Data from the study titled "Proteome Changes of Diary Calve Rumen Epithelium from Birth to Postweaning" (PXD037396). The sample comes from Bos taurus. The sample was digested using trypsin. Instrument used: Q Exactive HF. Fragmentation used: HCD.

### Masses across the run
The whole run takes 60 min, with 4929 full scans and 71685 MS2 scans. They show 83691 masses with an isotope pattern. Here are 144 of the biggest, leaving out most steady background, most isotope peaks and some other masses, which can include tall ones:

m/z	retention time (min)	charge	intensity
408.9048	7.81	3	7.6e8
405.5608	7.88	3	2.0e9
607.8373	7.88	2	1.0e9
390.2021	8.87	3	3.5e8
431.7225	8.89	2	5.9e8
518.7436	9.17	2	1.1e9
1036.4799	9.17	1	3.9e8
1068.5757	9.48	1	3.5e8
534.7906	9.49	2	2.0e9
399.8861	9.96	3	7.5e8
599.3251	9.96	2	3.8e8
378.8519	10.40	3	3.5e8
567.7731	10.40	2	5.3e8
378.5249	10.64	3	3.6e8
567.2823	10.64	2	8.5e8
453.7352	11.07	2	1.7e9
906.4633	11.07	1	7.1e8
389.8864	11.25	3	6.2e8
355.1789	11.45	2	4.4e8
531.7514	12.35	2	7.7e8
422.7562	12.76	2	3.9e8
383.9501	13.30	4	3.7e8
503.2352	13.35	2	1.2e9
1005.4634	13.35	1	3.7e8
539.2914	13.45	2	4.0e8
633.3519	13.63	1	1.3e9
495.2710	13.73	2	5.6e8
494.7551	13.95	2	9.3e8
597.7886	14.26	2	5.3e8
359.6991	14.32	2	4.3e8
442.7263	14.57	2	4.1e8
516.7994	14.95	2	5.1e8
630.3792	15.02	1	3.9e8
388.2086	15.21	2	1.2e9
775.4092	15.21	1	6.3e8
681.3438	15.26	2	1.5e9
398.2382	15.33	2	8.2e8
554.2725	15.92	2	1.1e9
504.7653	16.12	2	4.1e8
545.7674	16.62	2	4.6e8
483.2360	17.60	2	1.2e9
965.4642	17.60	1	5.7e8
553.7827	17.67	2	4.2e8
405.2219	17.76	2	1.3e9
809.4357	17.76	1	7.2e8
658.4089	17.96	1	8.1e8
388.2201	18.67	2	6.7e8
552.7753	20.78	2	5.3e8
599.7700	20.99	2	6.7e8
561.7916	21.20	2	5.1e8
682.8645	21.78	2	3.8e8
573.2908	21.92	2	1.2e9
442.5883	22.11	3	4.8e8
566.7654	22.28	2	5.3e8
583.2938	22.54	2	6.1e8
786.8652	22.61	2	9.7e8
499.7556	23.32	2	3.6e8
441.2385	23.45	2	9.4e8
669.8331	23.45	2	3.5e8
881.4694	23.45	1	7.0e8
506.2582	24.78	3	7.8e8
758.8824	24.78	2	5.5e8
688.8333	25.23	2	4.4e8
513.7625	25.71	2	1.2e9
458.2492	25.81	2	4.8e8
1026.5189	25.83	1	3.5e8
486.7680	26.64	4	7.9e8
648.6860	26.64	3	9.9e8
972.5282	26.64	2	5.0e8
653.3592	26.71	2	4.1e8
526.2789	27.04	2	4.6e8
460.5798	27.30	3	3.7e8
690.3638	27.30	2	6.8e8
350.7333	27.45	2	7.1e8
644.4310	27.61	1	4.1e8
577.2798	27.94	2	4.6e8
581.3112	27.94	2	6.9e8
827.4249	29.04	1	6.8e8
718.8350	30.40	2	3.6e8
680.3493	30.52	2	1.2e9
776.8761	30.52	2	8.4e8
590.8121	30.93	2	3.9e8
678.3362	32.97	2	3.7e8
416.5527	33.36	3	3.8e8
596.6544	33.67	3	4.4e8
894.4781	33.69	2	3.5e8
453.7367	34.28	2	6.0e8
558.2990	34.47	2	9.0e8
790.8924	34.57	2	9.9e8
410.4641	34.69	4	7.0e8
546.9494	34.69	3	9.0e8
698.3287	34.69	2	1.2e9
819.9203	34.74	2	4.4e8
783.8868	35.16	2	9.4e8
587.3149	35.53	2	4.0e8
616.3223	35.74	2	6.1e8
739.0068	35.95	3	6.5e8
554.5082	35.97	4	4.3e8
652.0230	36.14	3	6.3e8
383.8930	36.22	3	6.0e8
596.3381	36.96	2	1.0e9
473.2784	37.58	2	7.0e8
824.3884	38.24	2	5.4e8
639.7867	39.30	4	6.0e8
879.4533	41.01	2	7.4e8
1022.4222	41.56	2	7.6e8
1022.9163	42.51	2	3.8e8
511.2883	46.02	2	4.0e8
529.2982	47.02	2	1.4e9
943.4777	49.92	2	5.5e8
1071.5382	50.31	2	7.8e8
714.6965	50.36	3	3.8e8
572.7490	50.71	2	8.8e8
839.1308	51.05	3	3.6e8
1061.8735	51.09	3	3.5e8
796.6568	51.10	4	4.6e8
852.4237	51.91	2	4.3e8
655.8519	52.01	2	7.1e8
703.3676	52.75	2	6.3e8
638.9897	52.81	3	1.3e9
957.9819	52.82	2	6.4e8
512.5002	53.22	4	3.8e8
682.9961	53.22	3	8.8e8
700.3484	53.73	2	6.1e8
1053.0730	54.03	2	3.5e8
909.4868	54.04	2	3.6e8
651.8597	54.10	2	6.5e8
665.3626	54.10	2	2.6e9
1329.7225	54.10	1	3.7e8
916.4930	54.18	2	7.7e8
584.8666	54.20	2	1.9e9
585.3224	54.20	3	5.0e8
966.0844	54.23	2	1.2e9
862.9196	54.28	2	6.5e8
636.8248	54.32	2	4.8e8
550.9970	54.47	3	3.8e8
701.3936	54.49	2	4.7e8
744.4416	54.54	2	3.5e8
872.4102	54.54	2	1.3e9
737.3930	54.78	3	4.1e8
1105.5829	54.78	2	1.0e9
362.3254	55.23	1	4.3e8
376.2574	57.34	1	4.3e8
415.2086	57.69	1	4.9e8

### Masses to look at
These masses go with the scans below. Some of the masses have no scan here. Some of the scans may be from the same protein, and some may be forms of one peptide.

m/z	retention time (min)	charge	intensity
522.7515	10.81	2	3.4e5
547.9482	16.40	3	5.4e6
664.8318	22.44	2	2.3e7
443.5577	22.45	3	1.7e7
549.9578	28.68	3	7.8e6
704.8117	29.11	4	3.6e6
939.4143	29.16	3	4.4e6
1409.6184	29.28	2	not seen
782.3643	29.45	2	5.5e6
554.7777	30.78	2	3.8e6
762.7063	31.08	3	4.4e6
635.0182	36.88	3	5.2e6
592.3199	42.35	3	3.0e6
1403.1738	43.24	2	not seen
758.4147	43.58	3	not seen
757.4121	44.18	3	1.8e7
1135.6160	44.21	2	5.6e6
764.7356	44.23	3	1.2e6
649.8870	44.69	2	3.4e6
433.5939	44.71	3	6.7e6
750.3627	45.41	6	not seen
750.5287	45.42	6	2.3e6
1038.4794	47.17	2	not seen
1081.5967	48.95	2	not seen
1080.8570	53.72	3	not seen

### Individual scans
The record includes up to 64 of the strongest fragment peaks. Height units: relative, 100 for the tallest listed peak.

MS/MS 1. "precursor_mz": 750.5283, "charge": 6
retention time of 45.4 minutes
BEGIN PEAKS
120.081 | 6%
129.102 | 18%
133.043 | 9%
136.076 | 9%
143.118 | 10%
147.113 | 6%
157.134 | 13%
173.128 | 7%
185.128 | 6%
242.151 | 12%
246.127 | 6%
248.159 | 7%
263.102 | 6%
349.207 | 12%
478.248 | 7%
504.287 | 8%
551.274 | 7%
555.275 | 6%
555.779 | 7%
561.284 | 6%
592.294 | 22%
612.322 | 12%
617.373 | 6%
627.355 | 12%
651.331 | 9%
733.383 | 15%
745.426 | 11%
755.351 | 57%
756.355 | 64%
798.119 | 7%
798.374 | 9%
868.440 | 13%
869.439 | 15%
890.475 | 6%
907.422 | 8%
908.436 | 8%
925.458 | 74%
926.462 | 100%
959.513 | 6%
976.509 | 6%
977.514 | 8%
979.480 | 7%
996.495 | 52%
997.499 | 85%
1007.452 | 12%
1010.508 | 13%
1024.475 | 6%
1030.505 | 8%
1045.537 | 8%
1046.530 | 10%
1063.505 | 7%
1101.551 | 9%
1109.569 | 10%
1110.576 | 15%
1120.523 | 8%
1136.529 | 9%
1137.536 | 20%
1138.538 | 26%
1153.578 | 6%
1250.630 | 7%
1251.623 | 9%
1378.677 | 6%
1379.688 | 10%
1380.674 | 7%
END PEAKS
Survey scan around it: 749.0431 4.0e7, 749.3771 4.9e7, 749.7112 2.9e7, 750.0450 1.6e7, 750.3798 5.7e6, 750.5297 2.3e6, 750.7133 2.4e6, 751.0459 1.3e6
Best hit: ALC(cam)NHEVTVTAIGIGDMFHEKHESENLYSIAC(cam)DKPQQVR selected as M+1
Match confidence: possible
Also possible: ALC(cam)NHEVTVTAIGIGDMFHEKHESEN(deam)LYSIAC(cam)DKPQQVR (unlikely)
Marked peaks under the best match: 627.355 is y5, 1030.505 is y8, 1101.551 is y9, 551.274 is y9 2+, 651.331 is y11 2+, 1063.505 is y27 3+, 185.128 is b2, 1024.475 is b9, 1007.452 is b9-NH3, 157.134 is a2, 996.495 is a9, 120.081 is F immonium, 133.043 is C(cam) immonium, 136.076 is Y immonium, 997.499 is a9 isotope

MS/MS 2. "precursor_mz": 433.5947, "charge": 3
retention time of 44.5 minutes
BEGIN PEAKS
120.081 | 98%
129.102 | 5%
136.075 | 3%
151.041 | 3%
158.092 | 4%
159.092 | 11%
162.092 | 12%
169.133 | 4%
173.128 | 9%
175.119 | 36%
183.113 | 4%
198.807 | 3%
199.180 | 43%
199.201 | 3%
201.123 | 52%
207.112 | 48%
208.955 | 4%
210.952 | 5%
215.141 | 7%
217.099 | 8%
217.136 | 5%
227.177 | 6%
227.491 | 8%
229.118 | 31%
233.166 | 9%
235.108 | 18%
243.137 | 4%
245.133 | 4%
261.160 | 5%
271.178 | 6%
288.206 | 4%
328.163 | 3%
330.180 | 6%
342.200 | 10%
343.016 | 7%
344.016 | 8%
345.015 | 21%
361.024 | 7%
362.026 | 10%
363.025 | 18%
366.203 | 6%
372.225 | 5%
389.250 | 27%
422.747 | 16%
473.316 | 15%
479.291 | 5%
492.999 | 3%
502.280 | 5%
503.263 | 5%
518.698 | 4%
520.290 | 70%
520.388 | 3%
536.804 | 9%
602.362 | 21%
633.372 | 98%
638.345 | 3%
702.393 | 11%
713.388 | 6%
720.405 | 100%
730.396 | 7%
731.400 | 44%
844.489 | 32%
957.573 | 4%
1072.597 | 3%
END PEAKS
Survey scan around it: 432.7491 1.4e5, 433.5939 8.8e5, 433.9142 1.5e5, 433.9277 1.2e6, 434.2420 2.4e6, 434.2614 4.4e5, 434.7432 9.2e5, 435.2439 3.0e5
Best hit: LIDLLEEGLKR
Match confidence: confident
Marked peaks: 175.119 is y1, 473.316 is y4, 602.362 is y5, 731.400 is y6, 366.203 is y6 2+, 844.489 is y7, 422.747 is y7 2+, 957.573 is y8, 479.291 is y8 2+, 1072.597 is y9, 536.804 is y9 2+, 227.177 is b2, 342.200 is b3, 158.092 is y1-NH3, 713.388 is y6-H2O, 199.180 is a2

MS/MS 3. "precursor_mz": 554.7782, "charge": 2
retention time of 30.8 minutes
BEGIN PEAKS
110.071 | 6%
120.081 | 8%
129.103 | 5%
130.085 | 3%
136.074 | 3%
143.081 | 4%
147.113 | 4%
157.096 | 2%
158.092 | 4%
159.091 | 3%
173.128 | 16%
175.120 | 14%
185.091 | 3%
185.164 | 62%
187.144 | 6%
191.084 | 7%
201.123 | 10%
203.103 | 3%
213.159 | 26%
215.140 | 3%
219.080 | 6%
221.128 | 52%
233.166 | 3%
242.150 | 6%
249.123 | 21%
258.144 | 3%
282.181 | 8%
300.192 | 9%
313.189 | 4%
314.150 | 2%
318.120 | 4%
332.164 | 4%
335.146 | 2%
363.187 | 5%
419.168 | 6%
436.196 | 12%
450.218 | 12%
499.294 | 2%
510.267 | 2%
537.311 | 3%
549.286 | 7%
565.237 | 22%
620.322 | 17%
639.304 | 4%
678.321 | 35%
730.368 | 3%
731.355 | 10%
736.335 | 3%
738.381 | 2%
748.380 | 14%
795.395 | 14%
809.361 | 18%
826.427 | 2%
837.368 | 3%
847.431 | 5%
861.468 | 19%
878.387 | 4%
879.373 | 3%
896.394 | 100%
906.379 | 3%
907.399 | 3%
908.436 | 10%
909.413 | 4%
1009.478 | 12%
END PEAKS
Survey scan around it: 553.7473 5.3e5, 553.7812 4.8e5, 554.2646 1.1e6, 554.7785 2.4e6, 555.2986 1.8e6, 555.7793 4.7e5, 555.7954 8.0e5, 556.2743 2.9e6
Best hit: VLSMLETC(cam)R
Match confidence: confident
Marked peaks: 175.120 is y1, 335.146 is y2, 436.196 is y3, 565.237 is y4, 678.321 is y5, 809.361 is y6, 896.394 is y7, 1009.478 is y8, 213.159 is b2, 300.192 is b3, 158.092 is y1-NH3, 318.120 is y2-NH3, 419.168 is y3-NH3, 878.387 is y7-H2O, 879.373 is y7-NH3, 282.181 is b3-H2O, 185.164 is a2, 173.128 is internal LS-CO, 191.084 is internal SM-CO, 201.123 is internal LS, 219.080 is internal SM, 314.150 is internal LSM-H2O, 332.164 is internal LSM

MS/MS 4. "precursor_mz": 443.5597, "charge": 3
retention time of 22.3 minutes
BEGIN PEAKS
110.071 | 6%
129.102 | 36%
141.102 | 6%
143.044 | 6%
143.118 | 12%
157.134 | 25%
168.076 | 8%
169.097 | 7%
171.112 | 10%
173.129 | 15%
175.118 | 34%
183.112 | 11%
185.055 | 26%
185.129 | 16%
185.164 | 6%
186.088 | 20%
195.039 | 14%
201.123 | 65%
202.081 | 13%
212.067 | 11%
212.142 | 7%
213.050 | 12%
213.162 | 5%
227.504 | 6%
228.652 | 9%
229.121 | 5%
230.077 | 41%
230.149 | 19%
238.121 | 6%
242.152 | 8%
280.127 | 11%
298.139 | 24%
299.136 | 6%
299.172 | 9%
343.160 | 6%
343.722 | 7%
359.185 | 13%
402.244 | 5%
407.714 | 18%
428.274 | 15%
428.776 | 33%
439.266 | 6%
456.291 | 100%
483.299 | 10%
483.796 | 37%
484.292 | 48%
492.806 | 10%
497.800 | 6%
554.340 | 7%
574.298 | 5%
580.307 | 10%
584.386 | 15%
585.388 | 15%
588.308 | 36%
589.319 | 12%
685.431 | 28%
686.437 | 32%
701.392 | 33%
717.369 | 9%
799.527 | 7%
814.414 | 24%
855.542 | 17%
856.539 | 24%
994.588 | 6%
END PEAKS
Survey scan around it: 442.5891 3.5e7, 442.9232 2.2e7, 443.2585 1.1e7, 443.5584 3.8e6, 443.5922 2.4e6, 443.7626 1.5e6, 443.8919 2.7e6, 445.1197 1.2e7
Best hit: DIANTPHELYR
Match confidence: confident
Marked peaks: 175.118 is y1, 580.307 is y4, 717.369 is y5, 359.185 is y5 2+, 814.414 is y6, 407.714 is y6 2+, 229.121 is b2, 201.123 is a2, 110.071 is H immonium

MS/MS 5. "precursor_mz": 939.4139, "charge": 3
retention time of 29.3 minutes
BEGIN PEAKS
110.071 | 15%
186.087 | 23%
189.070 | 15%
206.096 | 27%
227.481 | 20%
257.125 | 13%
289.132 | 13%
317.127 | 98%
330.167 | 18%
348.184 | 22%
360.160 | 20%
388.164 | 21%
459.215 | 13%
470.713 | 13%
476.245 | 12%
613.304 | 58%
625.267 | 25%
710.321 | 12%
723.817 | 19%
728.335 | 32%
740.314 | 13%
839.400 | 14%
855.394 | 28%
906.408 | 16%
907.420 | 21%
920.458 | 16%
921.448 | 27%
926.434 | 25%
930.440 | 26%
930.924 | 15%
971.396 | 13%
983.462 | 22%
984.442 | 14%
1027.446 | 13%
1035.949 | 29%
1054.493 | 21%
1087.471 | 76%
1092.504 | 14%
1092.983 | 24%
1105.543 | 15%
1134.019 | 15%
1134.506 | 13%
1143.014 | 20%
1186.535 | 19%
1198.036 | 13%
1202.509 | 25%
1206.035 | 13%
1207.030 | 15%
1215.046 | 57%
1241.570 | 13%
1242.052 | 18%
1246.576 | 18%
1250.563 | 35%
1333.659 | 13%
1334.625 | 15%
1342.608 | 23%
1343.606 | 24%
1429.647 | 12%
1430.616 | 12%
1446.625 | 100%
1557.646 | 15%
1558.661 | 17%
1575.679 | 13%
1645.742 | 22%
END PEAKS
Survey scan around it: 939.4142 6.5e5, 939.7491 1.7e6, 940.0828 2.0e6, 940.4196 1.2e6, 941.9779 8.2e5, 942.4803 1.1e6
Best hit: MGQAGSTISNSHAQPFDFPDDHQNSK
Match confidence: confident
Marked peaks: 348.184 is y3, 476.245 is y4, 613.304 is y5, 728.335 is y6, 470.713 is y8 2+, 1087.471 is y9, 1202.509 is y10, 1446.625 is y12, 723.817 is y12 2+, 1645.742 is y14, 1035.949 is y18 2+, 1092.504 is y19 2+, 1143.014 is y20 2+, 1186.535 is y21 2+, 1215.046 is y22 2+, 1250.563 is y23 2+, 189.070 is b2, 317.127 is b3, 388.164 is b4, 459.215 is y4-NH3, 710.321 is y6-H2O, 1557.646 is y13-NH3, 1027.446 is y18-NH3 2+, 1134.019 is y20-H2O 2+, 1134.506 is y20-NH3 2+, 1206.035 is y22-H2O 2+, 1241.570 is y23-H2O 2+, 1242.052 is y23-NH3 2+, 289.132 is a3, 186.087 is internal GQ, 257.125 is internal GQA, 110.071 is H immonium, 1558.661 is y13-NH3 isotope

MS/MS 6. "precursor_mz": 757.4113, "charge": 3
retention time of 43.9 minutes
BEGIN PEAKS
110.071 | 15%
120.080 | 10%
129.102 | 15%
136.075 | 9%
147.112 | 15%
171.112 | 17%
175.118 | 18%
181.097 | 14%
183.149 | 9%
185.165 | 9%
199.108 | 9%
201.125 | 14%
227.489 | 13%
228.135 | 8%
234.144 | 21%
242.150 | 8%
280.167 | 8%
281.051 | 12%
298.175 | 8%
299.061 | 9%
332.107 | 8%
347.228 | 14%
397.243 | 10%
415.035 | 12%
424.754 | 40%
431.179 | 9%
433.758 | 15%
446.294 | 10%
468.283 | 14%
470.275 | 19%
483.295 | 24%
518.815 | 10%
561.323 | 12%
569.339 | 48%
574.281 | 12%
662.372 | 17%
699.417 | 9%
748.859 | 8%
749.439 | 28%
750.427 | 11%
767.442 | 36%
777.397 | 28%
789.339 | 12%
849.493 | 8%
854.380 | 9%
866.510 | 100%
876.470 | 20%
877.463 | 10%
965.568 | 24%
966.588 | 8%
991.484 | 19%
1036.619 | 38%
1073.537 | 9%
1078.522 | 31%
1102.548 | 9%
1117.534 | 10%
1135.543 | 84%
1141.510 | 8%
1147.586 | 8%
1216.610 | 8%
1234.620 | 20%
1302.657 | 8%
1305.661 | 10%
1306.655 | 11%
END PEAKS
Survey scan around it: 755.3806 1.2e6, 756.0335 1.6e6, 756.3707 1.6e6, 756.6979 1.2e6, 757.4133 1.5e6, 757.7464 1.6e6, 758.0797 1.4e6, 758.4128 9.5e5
Best hit: KQNVVPTVVAVGSDVDTDVLSK
Match confidence: confident
Marked peaks: 147.112 is y1, 234.144 is y2, 347.228 is y3, 446.294 is y4, 561.323 is y5, 662.372 is y6, 777.397 is y7, 876.470 is y8, 991.484 is y9, 1078.522 is y10, 1135.543 is y11, 1234.620 is y12, 1305.661 is y13, 470.275 is b4, 569.339 is b5, 767.442 is b7, 866.510 is b8, 433.758 is b8 2+, 965.568 is b9, 483.295 is b9 2+, 1036.619 is b10, 518.815 is b10 2+, 129.102 is y1-H2O, 1117.534 is y11-H2O, 1216.610 is y12-H2O, 120.080 is b2-H2O 2+, 749.439 is b7-H2O, 750.427 is b7-NH3, 849.493 is b8-NH3, 424.754 is b8-H2O 2+, 171.112 is internal VA, 181.097 is internal PT-H2O, 199.108 is internal PT, 201.125 is internal TV, 228.135 is internal AVG, 280.167 is internal VPT-H2O, 298.175 is internal VPT, 332.107 is internal DTD, 397.243 is internal VVPT, 431.179 is internal DVDT, 468.283 is internal PTVVA, 1306.655 is y13 isotope

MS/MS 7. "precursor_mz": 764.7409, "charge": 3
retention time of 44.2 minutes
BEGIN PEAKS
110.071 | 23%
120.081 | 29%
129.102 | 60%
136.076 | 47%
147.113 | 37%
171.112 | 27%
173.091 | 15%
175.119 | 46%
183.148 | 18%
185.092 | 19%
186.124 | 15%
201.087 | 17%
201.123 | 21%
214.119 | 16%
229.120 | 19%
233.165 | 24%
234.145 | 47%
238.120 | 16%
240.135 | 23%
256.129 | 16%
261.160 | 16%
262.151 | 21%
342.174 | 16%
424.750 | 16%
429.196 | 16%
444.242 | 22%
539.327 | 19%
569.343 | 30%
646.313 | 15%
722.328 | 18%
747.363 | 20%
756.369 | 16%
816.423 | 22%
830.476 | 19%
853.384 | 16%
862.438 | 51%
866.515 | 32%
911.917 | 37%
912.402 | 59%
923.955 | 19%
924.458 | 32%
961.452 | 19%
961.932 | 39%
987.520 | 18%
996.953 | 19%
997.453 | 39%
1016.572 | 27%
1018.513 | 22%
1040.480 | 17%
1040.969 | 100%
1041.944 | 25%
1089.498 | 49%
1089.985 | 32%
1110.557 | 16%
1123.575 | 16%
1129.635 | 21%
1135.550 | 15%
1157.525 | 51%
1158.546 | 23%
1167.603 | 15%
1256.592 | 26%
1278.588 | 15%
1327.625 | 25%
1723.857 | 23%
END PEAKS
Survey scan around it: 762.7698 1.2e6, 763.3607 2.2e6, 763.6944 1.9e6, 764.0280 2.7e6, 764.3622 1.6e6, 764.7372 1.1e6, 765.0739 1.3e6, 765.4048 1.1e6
Best hit: KQNVVPTVVAVGSDVDTDVLSK plus a sodium ion in place of a proton (+21.982 Da), site not determined
Match confidence: possible
Marked peaks: 147.113 is y1, 234.145 is y2, 1157.525 is y11, 1256.592 is y12, 1327.625 is y13, 1723.857 is y17, 862.438 is y17 2+, 1018.513 is y20 2+, 569.343 is b5, 866.515 is b8, 923.955 is b18 2+, 129.102 is y1-H2O, 240.135 is b2-NH3, 120.081 is b2-H2O 2+, 424.750 is b8-H2O 2+, 342.174 is internal QNV, 924.458 is b18 2+ isotope

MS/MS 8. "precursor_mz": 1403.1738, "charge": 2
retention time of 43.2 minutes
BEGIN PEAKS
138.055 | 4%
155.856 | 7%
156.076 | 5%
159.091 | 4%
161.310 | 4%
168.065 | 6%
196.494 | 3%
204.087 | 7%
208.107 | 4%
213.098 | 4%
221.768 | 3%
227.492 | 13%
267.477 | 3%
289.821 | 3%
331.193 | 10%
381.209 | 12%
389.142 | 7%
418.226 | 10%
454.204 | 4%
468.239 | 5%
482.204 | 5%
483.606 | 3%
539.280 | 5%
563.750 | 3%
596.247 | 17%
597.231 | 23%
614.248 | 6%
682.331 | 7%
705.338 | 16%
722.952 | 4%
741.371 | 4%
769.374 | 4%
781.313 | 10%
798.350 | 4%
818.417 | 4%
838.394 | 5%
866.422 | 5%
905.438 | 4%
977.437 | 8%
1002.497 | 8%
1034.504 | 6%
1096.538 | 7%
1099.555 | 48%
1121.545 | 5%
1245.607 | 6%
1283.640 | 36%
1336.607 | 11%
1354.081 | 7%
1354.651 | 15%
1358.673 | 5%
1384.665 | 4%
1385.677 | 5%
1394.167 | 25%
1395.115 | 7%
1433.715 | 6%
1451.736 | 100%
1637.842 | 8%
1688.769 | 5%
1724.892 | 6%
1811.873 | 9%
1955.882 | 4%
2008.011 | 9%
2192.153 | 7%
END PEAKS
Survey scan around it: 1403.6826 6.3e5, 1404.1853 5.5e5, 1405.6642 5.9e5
Best hit: QPSWDPSPVSSSVPAPSPPSITADSPSK
Match confidence: probable
Marked peaks: 331.193 is y3, 418.226 is y4, 705.338 is y7, 818.417 is y8, 905.438 is y9, 1002.497 is y10, 1099.555 is y11, 1283.640 is y13, 1451.736 is y15, 1637.842 is y17, 1724.892 is y18, 1811.873 is y19, 2008.011 is y21, 1096.538 is y23 2+, 614.248 is b5, 798.350 is b7, 1354.651 is b13, 1433.715 is y15-H2O, 208.107 is b2-H2O, 482.204 is b4-NH3, 596.247 is b5-H2O, 597.231 is b5-NH3, 781.313 is b7-NH3, 977.437 is b9-NH3, 1336.607 is b13-H2O, 1688.769 is b17-H2O, 1394.167 is precursor-H2O 2+, 381.209 is internal PSPV, 389.142 is internal SWD, 468.239 is internal PSPVS, 159.091 is W immonium

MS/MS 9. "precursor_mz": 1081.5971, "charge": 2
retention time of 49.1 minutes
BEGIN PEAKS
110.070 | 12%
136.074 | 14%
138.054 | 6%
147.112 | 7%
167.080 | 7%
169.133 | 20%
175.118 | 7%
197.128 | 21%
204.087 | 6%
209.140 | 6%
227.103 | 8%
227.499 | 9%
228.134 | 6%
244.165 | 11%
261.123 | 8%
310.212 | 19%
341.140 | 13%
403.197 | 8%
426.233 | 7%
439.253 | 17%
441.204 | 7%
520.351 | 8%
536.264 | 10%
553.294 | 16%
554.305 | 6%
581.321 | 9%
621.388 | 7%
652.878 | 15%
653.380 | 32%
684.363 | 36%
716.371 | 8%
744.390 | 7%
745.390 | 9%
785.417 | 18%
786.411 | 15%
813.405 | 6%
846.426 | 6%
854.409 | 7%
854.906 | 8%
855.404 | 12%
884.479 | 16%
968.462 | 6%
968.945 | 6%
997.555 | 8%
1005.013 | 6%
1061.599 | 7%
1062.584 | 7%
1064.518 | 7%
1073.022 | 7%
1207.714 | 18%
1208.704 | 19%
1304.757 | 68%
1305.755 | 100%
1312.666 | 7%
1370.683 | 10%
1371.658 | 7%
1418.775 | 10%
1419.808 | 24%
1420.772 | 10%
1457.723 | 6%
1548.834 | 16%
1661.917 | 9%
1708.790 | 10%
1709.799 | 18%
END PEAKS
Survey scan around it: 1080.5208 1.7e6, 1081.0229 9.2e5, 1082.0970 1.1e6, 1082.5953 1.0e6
Best hit: AAYPVLENPPLIVTPSQQPK
Match confidence: confident
Marked peaks: 147.112 is y1, 244.165 is y2, 684.363 is y6, 785.417 is y7, 884.479 is y8, 997.555 is y9, 1207.714 is y11, 1304.757 is y12, 652.878 is y12 2+, 1418.775 is y13, 403.197 is b4, 744.390 is b7, 310.212 is internal PVL, 439.253 is internal PVLE, 441.204 is internal PSQQ, 553.294 is internal PVLEN, 136.074 is Y immonium, 1305.755 is y12 isotope

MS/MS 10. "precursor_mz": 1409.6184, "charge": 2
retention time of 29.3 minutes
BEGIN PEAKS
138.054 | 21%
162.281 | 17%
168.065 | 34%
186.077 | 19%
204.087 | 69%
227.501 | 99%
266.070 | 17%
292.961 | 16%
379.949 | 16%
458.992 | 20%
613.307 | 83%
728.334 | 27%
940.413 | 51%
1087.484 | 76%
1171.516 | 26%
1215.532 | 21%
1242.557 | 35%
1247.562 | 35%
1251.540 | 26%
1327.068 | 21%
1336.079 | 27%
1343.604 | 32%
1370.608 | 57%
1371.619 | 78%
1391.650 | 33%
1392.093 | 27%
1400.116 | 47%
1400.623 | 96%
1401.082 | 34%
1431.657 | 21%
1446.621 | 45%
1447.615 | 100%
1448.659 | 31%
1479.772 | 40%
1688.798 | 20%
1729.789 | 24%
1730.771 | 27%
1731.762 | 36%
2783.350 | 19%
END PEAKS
Best hit: MGQAGSTISNSHAQPFDFPDDHQNSK selected as M+2
Match confidence: possible
Also possible: MGQAGSTISNSHAQ(deam)PFDFPDDHQNSK selected as M+1 (unlikely)
Marked peaks under the best match: 613.307 is y5, 728.334 is y6, 940.413 is y8, 1087.484 is y9, 1446.621 is y12, 1171.516 is b12, 1242.557 is b13, 1370.608 is b14, 1327.068 is b25-NH3 2+, 1400.116 is precursor-NH3 2+, 1371.619 is b14 isotope, 1400.623 is precursor-NH3 2+ isotope, 1447.615 is y12 isotope

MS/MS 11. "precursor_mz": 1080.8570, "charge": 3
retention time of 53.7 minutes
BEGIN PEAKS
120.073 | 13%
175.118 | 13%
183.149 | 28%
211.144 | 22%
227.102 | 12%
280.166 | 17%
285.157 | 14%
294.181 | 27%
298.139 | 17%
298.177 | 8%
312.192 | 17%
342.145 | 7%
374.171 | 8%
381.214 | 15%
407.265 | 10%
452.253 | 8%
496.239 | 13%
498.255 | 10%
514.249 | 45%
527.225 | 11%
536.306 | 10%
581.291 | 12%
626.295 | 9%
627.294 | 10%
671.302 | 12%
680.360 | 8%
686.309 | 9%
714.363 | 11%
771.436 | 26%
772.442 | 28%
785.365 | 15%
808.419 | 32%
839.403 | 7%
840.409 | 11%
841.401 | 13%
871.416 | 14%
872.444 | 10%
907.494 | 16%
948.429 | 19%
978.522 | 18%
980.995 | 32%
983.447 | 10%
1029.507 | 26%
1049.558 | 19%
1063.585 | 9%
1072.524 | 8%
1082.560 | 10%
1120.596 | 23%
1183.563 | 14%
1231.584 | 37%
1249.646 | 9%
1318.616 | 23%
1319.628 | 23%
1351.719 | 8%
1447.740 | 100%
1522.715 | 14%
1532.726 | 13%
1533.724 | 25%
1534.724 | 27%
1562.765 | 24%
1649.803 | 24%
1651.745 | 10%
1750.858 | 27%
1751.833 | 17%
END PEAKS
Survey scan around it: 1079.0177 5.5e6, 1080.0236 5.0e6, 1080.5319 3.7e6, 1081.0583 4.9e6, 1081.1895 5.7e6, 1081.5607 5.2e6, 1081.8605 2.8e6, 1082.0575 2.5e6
Best hit: VTPEAPFEPSQPPVIEGFSPSVYSTSESFK
Match confidence: probable
Marked peaks: 294.181 is y2, 381.214 is y3, 785.365 is y7, 948.429 is y8, 1231.584 is y11, 1318.616 is y12, 1522.715 is y14, 1651.745 is y15, 1029.507 is y19 2+, 298.177 is b3, 498.255 is b5, 871.416 is b8, 1183.563 is b11, 280.166 is b3-H2O, 298.139 is internal PEA, 374.171 is internal PFE, 407.265 is internal PPVI, 536.306 is internal PPVIE, 671.302 is internal PEAPFE, 1319.628 is y12 isotope
Another precursor seems to contribute: LSPITSDPTEAAAVGAVEASFK, charge 2, m/z 1081.06; its peaks: 452.253 is y4, 581.291 is y5, 680.360 is y6, 714.363 is b7, 808.419 is y8, 907.494 is y9, 978.522 is y10, 1049.558 is y11, 1120.596 is y12, 1249.646 is y13, 1447.740 is y15, 1562.765 is y16, 1649.803 is y17, 1750.858 is y18

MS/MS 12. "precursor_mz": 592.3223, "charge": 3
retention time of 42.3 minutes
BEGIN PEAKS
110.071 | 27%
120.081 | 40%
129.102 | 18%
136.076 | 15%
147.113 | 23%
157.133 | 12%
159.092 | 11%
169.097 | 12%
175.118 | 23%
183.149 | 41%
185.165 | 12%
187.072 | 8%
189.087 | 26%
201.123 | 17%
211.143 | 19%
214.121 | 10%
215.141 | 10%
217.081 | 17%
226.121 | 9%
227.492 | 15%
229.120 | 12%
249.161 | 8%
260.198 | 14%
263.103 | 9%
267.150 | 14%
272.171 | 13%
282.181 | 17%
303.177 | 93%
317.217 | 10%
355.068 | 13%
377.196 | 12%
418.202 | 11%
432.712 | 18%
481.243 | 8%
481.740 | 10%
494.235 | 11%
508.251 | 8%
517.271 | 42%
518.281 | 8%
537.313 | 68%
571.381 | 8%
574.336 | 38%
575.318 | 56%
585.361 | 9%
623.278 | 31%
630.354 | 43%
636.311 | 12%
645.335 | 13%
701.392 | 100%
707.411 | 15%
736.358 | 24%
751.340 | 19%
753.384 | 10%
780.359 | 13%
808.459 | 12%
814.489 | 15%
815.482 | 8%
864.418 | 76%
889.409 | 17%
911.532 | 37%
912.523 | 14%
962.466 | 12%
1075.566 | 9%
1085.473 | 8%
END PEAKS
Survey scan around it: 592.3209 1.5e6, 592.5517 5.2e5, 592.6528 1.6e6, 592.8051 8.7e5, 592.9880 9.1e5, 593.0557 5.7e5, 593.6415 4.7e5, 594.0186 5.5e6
Best hit: LDAGHELQPLAIVDQR
Match confidence: confident
Marked peaks: 175.118 is y1, 303.177 is y2, 418.202 is y3, 517.271 is y4, 630.354 is y5, 701.392 is y6, 814.489 is y7, 911.532 is y8, 229.120 is b2, 494.235 is b5, 623.278 is b6, 736.358 is b7, 864.418 is b8, 432.712 is b8 2+, 481.243 is b9 2+, 201.123 is a2, 183.149 is internal PL-CO, 187.072 is internal DA, 211.143 is internal PL, 282.181 is internal PLA, 508.251 is internal HELQ, 110.071 is H immonium, 481.740 is b9 2+ isotope

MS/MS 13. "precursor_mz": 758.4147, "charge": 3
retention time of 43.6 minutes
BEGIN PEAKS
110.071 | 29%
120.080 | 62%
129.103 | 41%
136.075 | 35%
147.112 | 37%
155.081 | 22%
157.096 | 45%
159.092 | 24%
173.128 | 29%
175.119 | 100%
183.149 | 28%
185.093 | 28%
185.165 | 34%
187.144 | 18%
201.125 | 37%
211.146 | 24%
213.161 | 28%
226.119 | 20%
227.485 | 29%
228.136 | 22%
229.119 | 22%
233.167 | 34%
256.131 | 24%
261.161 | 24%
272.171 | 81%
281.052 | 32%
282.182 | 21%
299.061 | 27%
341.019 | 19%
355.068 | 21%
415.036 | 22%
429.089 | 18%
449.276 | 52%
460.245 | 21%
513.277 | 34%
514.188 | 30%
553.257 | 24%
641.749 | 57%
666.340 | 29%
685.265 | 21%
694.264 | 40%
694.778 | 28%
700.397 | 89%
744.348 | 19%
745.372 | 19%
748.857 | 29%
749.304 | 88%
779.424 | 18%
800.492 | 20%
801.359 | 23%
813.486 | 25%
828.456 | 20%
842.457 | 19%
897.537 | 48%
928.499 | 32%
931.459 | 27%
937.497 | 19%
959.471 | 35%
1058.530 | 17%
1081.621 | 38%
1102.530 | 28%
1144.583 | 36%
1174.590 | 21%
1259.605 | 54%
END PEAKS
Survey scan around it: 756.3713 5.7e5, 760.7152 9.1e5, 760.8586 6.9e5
Best hit: HAAC(cam)ILLTGPASPSPPGLVSVTK
Match confidence: probable
Marked peaks: 147.112 is y1, 800.492 is y8, 897.537 is y9, 449.276 is y9 2+, 1081.621 is y11, 553.257 is b5, 666.340 is b6, 779.424 is b7, 937.497 is b9, 129.103 is y1-H2O, 460.245 is b9-H2O 2+, 1174.590 is b12-H2O, 110.071 is H immonium

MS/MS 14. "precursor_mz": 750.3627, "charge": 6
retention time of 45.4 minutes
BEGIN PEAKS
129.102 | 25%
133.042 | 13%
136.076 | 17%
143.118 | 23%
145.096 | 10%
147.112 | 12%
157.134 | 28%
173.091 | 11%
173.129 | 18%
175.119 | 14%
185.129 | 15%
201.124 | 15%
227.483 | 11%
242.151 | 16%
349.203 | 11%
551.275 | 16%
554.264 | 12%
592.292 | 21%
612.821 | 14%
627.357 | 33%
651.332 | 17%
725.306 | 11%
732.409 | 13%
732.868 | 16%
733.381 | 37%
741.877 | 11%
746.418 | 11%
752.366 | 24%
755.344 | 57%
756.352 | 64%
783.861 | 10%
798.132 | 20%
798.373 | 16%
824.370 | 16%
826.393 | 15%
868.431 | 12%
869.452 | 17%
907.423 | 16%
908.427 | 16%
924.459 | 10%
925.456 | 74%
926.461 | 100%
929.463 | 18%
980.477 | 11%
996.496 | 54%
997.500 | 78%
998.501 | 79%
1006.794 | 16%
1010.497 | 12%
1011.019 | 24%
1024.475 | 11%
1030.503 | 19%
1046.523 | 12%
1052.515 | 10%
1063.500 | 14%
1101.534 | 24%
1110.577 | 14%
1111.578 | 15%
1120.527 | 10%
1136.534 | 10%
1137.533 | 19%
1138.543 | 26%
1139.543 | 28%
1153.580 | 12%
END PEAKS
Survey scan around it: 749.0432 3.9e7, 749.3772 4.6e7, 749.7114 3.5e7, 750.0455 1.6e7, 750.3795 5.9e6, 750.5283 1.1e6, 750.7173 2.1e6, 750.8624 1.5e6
Best hit: ALC(cam)NHEVTVTAIGIGDMFHEKHESENLYSIAC(cam)DKPQQVR
Match confidence: probable
Marked peaks: 175.119 is y1, 627.357 is y5, 1030.503 is y8, 1101.534 is y9, 551.275 is y9 2+, 651.332 is y11 2+, 732.868 is y12 2+, 1006.794 is y25 3+, 1063.500 is y27 3+, 185.129 is b2, 725.306 is b6, 824.370 is b7, 1024.475 is b9, 826.393 is b16 2+, 907.423 is b8-H2O, 554.264 is b10-H2O 2+, 157.134 is a2, 242.151 is internal AIG, 133.042 is C(cam) immonium, 136.076 is Y immonium, 908.427 is b8-H2O isotope
Another precursor seems to contribute: IKDFLQGSSC(cam)IAGIYNETTK, charge 3, m/z 749.04; its peaks: 147.112 is y1, 592.292 is y5, 925.456 is y8, 996.496 is y9, 1136.534 is b10

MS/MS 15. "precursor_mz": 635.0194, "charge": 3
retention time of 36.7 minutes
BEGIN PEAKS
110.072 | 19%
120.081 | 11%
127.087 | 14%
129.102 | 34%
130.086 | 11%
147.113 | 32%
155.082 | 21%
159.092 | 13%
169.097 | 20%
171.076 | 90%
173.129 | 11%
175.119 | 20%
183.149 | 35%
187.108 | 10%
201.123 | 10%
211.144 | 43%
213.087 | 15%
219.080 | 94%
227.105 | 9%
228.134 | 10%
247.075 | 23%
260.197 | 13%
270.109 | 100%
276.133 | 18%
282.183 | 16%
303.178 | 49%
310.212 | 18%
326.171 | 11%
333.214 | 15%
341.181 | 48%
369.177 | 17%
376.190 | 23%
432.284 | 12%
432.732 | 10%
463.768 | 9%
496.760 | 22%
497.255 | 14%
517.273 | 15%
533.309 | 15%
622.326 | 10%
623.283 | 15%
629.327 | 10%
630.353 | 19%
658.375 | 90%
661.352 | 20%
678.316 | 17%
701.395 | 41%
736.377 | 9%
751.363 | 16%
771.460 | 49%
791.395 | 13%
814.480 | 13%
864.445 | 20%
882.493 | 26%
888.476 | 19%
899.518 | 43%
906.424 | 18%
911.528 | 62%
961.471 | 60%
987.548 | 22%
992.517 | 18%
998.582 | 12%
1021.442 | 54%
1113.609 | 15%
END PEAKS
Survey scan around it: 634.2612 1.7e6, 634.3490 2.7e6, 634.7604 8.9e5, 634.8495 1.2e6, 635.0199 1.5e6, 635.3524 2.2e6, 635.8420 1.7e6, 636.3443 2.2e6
Compared with scan 12, the neutral mass is about 128.09 Da heavier. Shared peaks include scan 12's y1, y2, y4, y5, y6, y7 and y8. Shifted by that mass, divided by the ion's charge: that scan's b5 to 622.326 (b6 here), b6 to 751.363 (b7 here), b7 to 864.445 (b8 here), b8 to 992.517 (b9 here), b8 2+ to 496.760 (b9 2+ here).
Best hit: KLDAGHELQPLAIVDQR
Match confidence: confident
Marked peaks: 175.119 is y1, 303.178 is y2, 517.273 is y4, 630.353 is y5, 701.395 is y6, 814.480 is y7, 911.528 is y8, 622.326 is b6, 751.363 is b7, 376.190 is b7 2+, 864.445 is b8, 432.732 is b8 2+, 992.517 is b9, 496.760 is b9 2+, 282.183 is internal PLA, 110.072 is H immonium

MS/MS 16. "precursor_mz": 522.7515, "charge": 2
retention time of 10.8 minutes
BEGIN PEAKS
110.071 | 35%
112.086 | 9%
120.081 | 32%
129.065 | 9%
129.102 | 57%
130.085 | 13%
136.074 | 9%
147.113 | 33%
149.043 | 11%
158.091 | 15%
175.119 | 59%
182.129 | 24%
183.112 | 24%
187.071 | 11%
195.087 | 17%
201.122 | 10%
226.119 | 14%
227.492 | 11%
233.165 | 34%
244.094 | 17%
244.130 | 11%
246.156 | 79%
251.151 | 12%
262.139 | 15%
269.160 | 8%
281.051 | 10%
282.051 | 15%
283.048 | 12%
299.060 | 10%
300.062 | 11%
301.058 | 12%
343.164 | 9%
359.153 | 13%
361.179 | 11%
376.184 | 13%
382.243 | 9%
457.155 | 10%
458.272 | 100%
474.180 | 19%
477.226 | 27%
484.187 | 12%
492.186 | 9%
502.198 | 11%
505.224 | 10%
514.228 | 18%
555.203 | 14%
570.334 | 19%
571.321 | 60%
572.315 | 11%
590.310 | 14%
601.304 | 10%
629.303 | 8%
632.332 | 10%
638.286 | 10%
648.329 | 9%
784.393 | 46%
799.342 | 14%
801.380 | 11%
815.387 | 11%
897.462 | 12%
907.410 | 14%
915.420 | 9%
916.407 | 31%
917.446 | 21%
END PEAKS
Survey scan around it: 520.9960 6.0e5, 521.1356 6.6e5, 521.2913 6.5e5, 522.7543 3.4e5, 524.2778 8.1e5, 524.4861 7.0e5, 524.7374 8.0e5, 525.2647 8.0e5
Best hit: KDDDPLN(deam)AR
Match confidence: confident
Marked peaks: 175.119 is y1, 246.156 is y2, 361.179 is y3, 571.321 is y5, 801.380 is y7, 916.407 is y8, 244.130 is b2, 359.153 is b3, 474.180 is b4, 799.342 is b7, 158.091 is y1-NH3, 226.119 is b2-H2O, 457.155 is b4-NH3, 112.086 is R-NH3 immonium

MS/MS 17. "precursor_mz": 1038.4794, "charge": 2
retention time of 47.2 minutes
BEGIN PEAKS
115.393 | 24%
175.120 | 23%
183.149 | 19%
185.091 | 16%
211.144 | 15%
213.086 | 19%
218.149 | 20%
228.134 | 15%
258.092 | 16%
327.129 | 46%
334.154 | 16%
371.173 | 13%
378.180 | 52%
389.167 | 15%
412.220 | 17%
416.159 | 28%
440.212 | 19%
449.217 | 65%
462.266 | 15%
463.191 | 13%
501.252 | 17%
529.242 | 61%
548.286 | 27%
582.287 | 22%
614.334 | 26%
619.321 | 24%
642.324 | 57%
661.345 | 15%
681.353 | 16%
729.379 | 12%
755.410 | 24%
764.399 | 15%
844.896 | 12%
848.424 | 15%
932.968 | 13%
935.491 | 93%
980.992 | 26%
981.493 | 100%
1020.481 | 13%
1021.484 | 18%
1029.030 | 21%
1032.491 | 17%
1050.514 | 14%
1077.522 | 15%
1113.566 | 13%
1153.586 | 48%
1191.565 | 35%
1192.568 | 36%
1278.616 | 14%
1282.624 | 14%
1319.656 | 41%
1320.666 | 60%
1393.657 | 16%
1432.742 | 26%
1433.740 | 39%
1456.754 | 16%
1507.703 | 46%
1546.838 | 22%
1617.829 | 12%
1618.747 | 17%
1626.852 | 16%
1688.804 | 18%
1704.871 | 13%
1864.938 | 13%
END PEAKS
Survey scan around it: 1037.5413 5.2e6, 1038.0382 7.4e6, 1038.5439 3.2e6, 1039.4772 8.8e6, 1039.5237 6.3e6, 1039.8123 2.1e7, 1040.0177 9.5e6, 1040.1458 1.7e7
Best hit: unassigned

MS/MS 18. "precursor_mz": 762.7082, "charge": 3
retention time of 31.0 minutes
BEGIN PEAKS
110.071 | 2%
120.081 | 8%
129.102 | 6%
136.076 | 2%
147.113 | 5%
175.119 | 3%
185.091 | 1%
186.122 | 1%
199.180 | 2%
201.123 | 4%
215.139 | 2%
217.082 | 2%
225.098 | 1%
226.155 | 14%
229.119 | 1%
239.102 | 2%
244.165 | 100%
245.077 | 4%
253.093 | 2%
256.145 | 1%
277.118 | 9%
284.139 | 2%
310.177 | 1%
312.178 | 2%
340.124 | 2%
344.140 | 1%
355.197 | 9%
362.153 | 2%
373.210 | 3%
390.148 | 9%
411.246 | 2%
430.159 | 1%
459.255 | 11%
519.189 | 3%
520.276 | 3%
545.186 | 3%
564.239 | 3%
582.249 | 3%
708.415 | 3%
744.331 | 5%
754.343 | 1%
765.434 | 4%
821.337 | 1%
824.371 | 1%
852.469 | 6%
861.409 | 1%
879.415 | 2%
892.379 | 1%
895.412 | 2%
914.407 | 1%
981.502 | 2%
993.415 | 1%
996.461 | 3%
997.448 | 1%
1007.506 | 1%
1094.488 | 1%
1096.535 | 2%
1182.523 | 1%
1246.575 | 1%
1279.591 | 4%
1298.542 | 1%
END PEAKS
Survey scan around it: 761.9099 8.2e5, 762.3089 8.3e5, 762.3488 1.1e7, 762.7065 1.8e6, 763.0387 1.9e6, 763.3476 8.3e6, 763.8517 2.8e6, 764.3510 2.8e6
Best hit: EISHDPSLKPWTASYDPGSAK
Match confidence: probable
Marked peaks: 147.113 is y1, 459.255 is y5, 824.371 is y8, 895.412 is y9, 996.461 is y10, 1182.523 is y11, 1279.591 is y12, 582.249 is b5, 879.415 is b8, 1007.506 is b9, 129.102 is y1-H2O, 201.123 is y2-NH3, 564.239 is b5-H2O, 861.409 is b8-H2O, 215.139 is a2, 110.071 is H immonium, 136.076 is Y immonium

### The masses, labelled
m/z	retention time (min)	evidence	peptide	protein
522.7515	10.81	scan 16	KDDDPLN(deam)AR	COL6A2
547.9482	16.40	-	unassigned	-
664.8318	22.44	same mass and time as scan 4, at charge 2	DIANTPHELYR	COL6A2
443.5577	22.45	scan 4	DIANTPHELYR	COL6A2
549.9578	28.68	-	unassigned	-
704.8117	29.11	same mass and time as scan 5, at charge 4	MGQAGSTISNSHAQPFDFPDDHQNSK	GJA1
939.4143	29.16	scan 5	MGQAGSTISNSHAQPFDFPDDHQNSK	GJA1
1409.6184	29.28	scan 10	MGQAGSTISNSHAQPFDFPDDHQNSK selected as M+2 (uncertain)	GJA1
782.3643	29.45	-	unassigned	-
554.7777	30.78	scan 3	VLSMLETC(cam)R	PSMD1
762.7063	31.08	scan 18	EISHDPSLKPWTASYDPGSAK	CA3
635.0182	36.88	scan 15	KLDAGHELQPLAIVDQR	GJA1
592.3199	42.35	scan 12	LDAGHELQPLAIVDQR	GJA1
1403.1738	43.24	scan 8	QPSWDPSPVSSSVPAPSPPSITADSPSK	RTN4
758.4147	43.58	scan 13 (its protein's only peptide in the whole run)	HAAC(cam)ILLTGPASPSPPGLVSVTK	FAM234A (rests on one peptide)
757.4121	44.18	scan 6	KQNVVPTVVAVGSDVDTDVLSK	COL6A2
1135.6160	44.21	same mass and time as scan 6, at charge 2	KQNVVPTVVAVGSDVDTDVLSK	COL6A2
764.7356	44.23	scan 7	KQNVVPTVVAVGSDVDTDVLSK with a sodium ion in place of a proton (+21.982 Da) (unlocalised) (only a guess)	COL6A2, if the peptide is right
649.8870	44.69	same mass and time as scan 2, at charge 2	LIDLLEEGLKR	RARS1
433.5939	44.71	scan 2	LIDLLEEGLKR	RARS1
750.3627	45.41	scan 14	ALC(cam)NHEVTVTAIGIGDMFHEKHESENLYSIAC(cam)DKPQQVR	COL6A2
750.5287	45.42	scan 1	ALC(cam)NHEVTVTAIGIGDMFHEKHESENLYSIAC(cam)DKPQQVR selected as M+1 (only a guess)	COL6A2, if the peptide is right
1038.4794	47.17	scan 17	unassigned	-
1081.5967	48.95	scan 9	AAYPVLENPPLIVTPSQQPK	RARS1
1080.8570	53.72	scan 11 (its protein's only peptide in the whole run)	VTPEAPFEPSQPPVIEGFSPSVYSTSESFK	HIGD2A (rests on one peptide)

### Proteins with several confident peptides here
- Scans 2 and 9: 2 peptides of Arginine--tRNA ligase, cytoplasmic (RARS1, A7YW98). These scans cover residues 90-109 and 462-472 of its 660 residues.
- Scans 4, 6, 14 and 16: 4 peptides of Collagen alpha-2(VI) chain (COL6A2, A0AAA9TXG2). These scans cover residues 211-221, 754-792, 876-884 and 974-995 of its 1027 residues. Scans 1 and 7 may belong here too.
- Scans 5, 10, 12 and 15: 3 peptides of Gap junction alpha-1 protein (GJA1, P18246). These scans cover residues 321-363 of its 383 residues.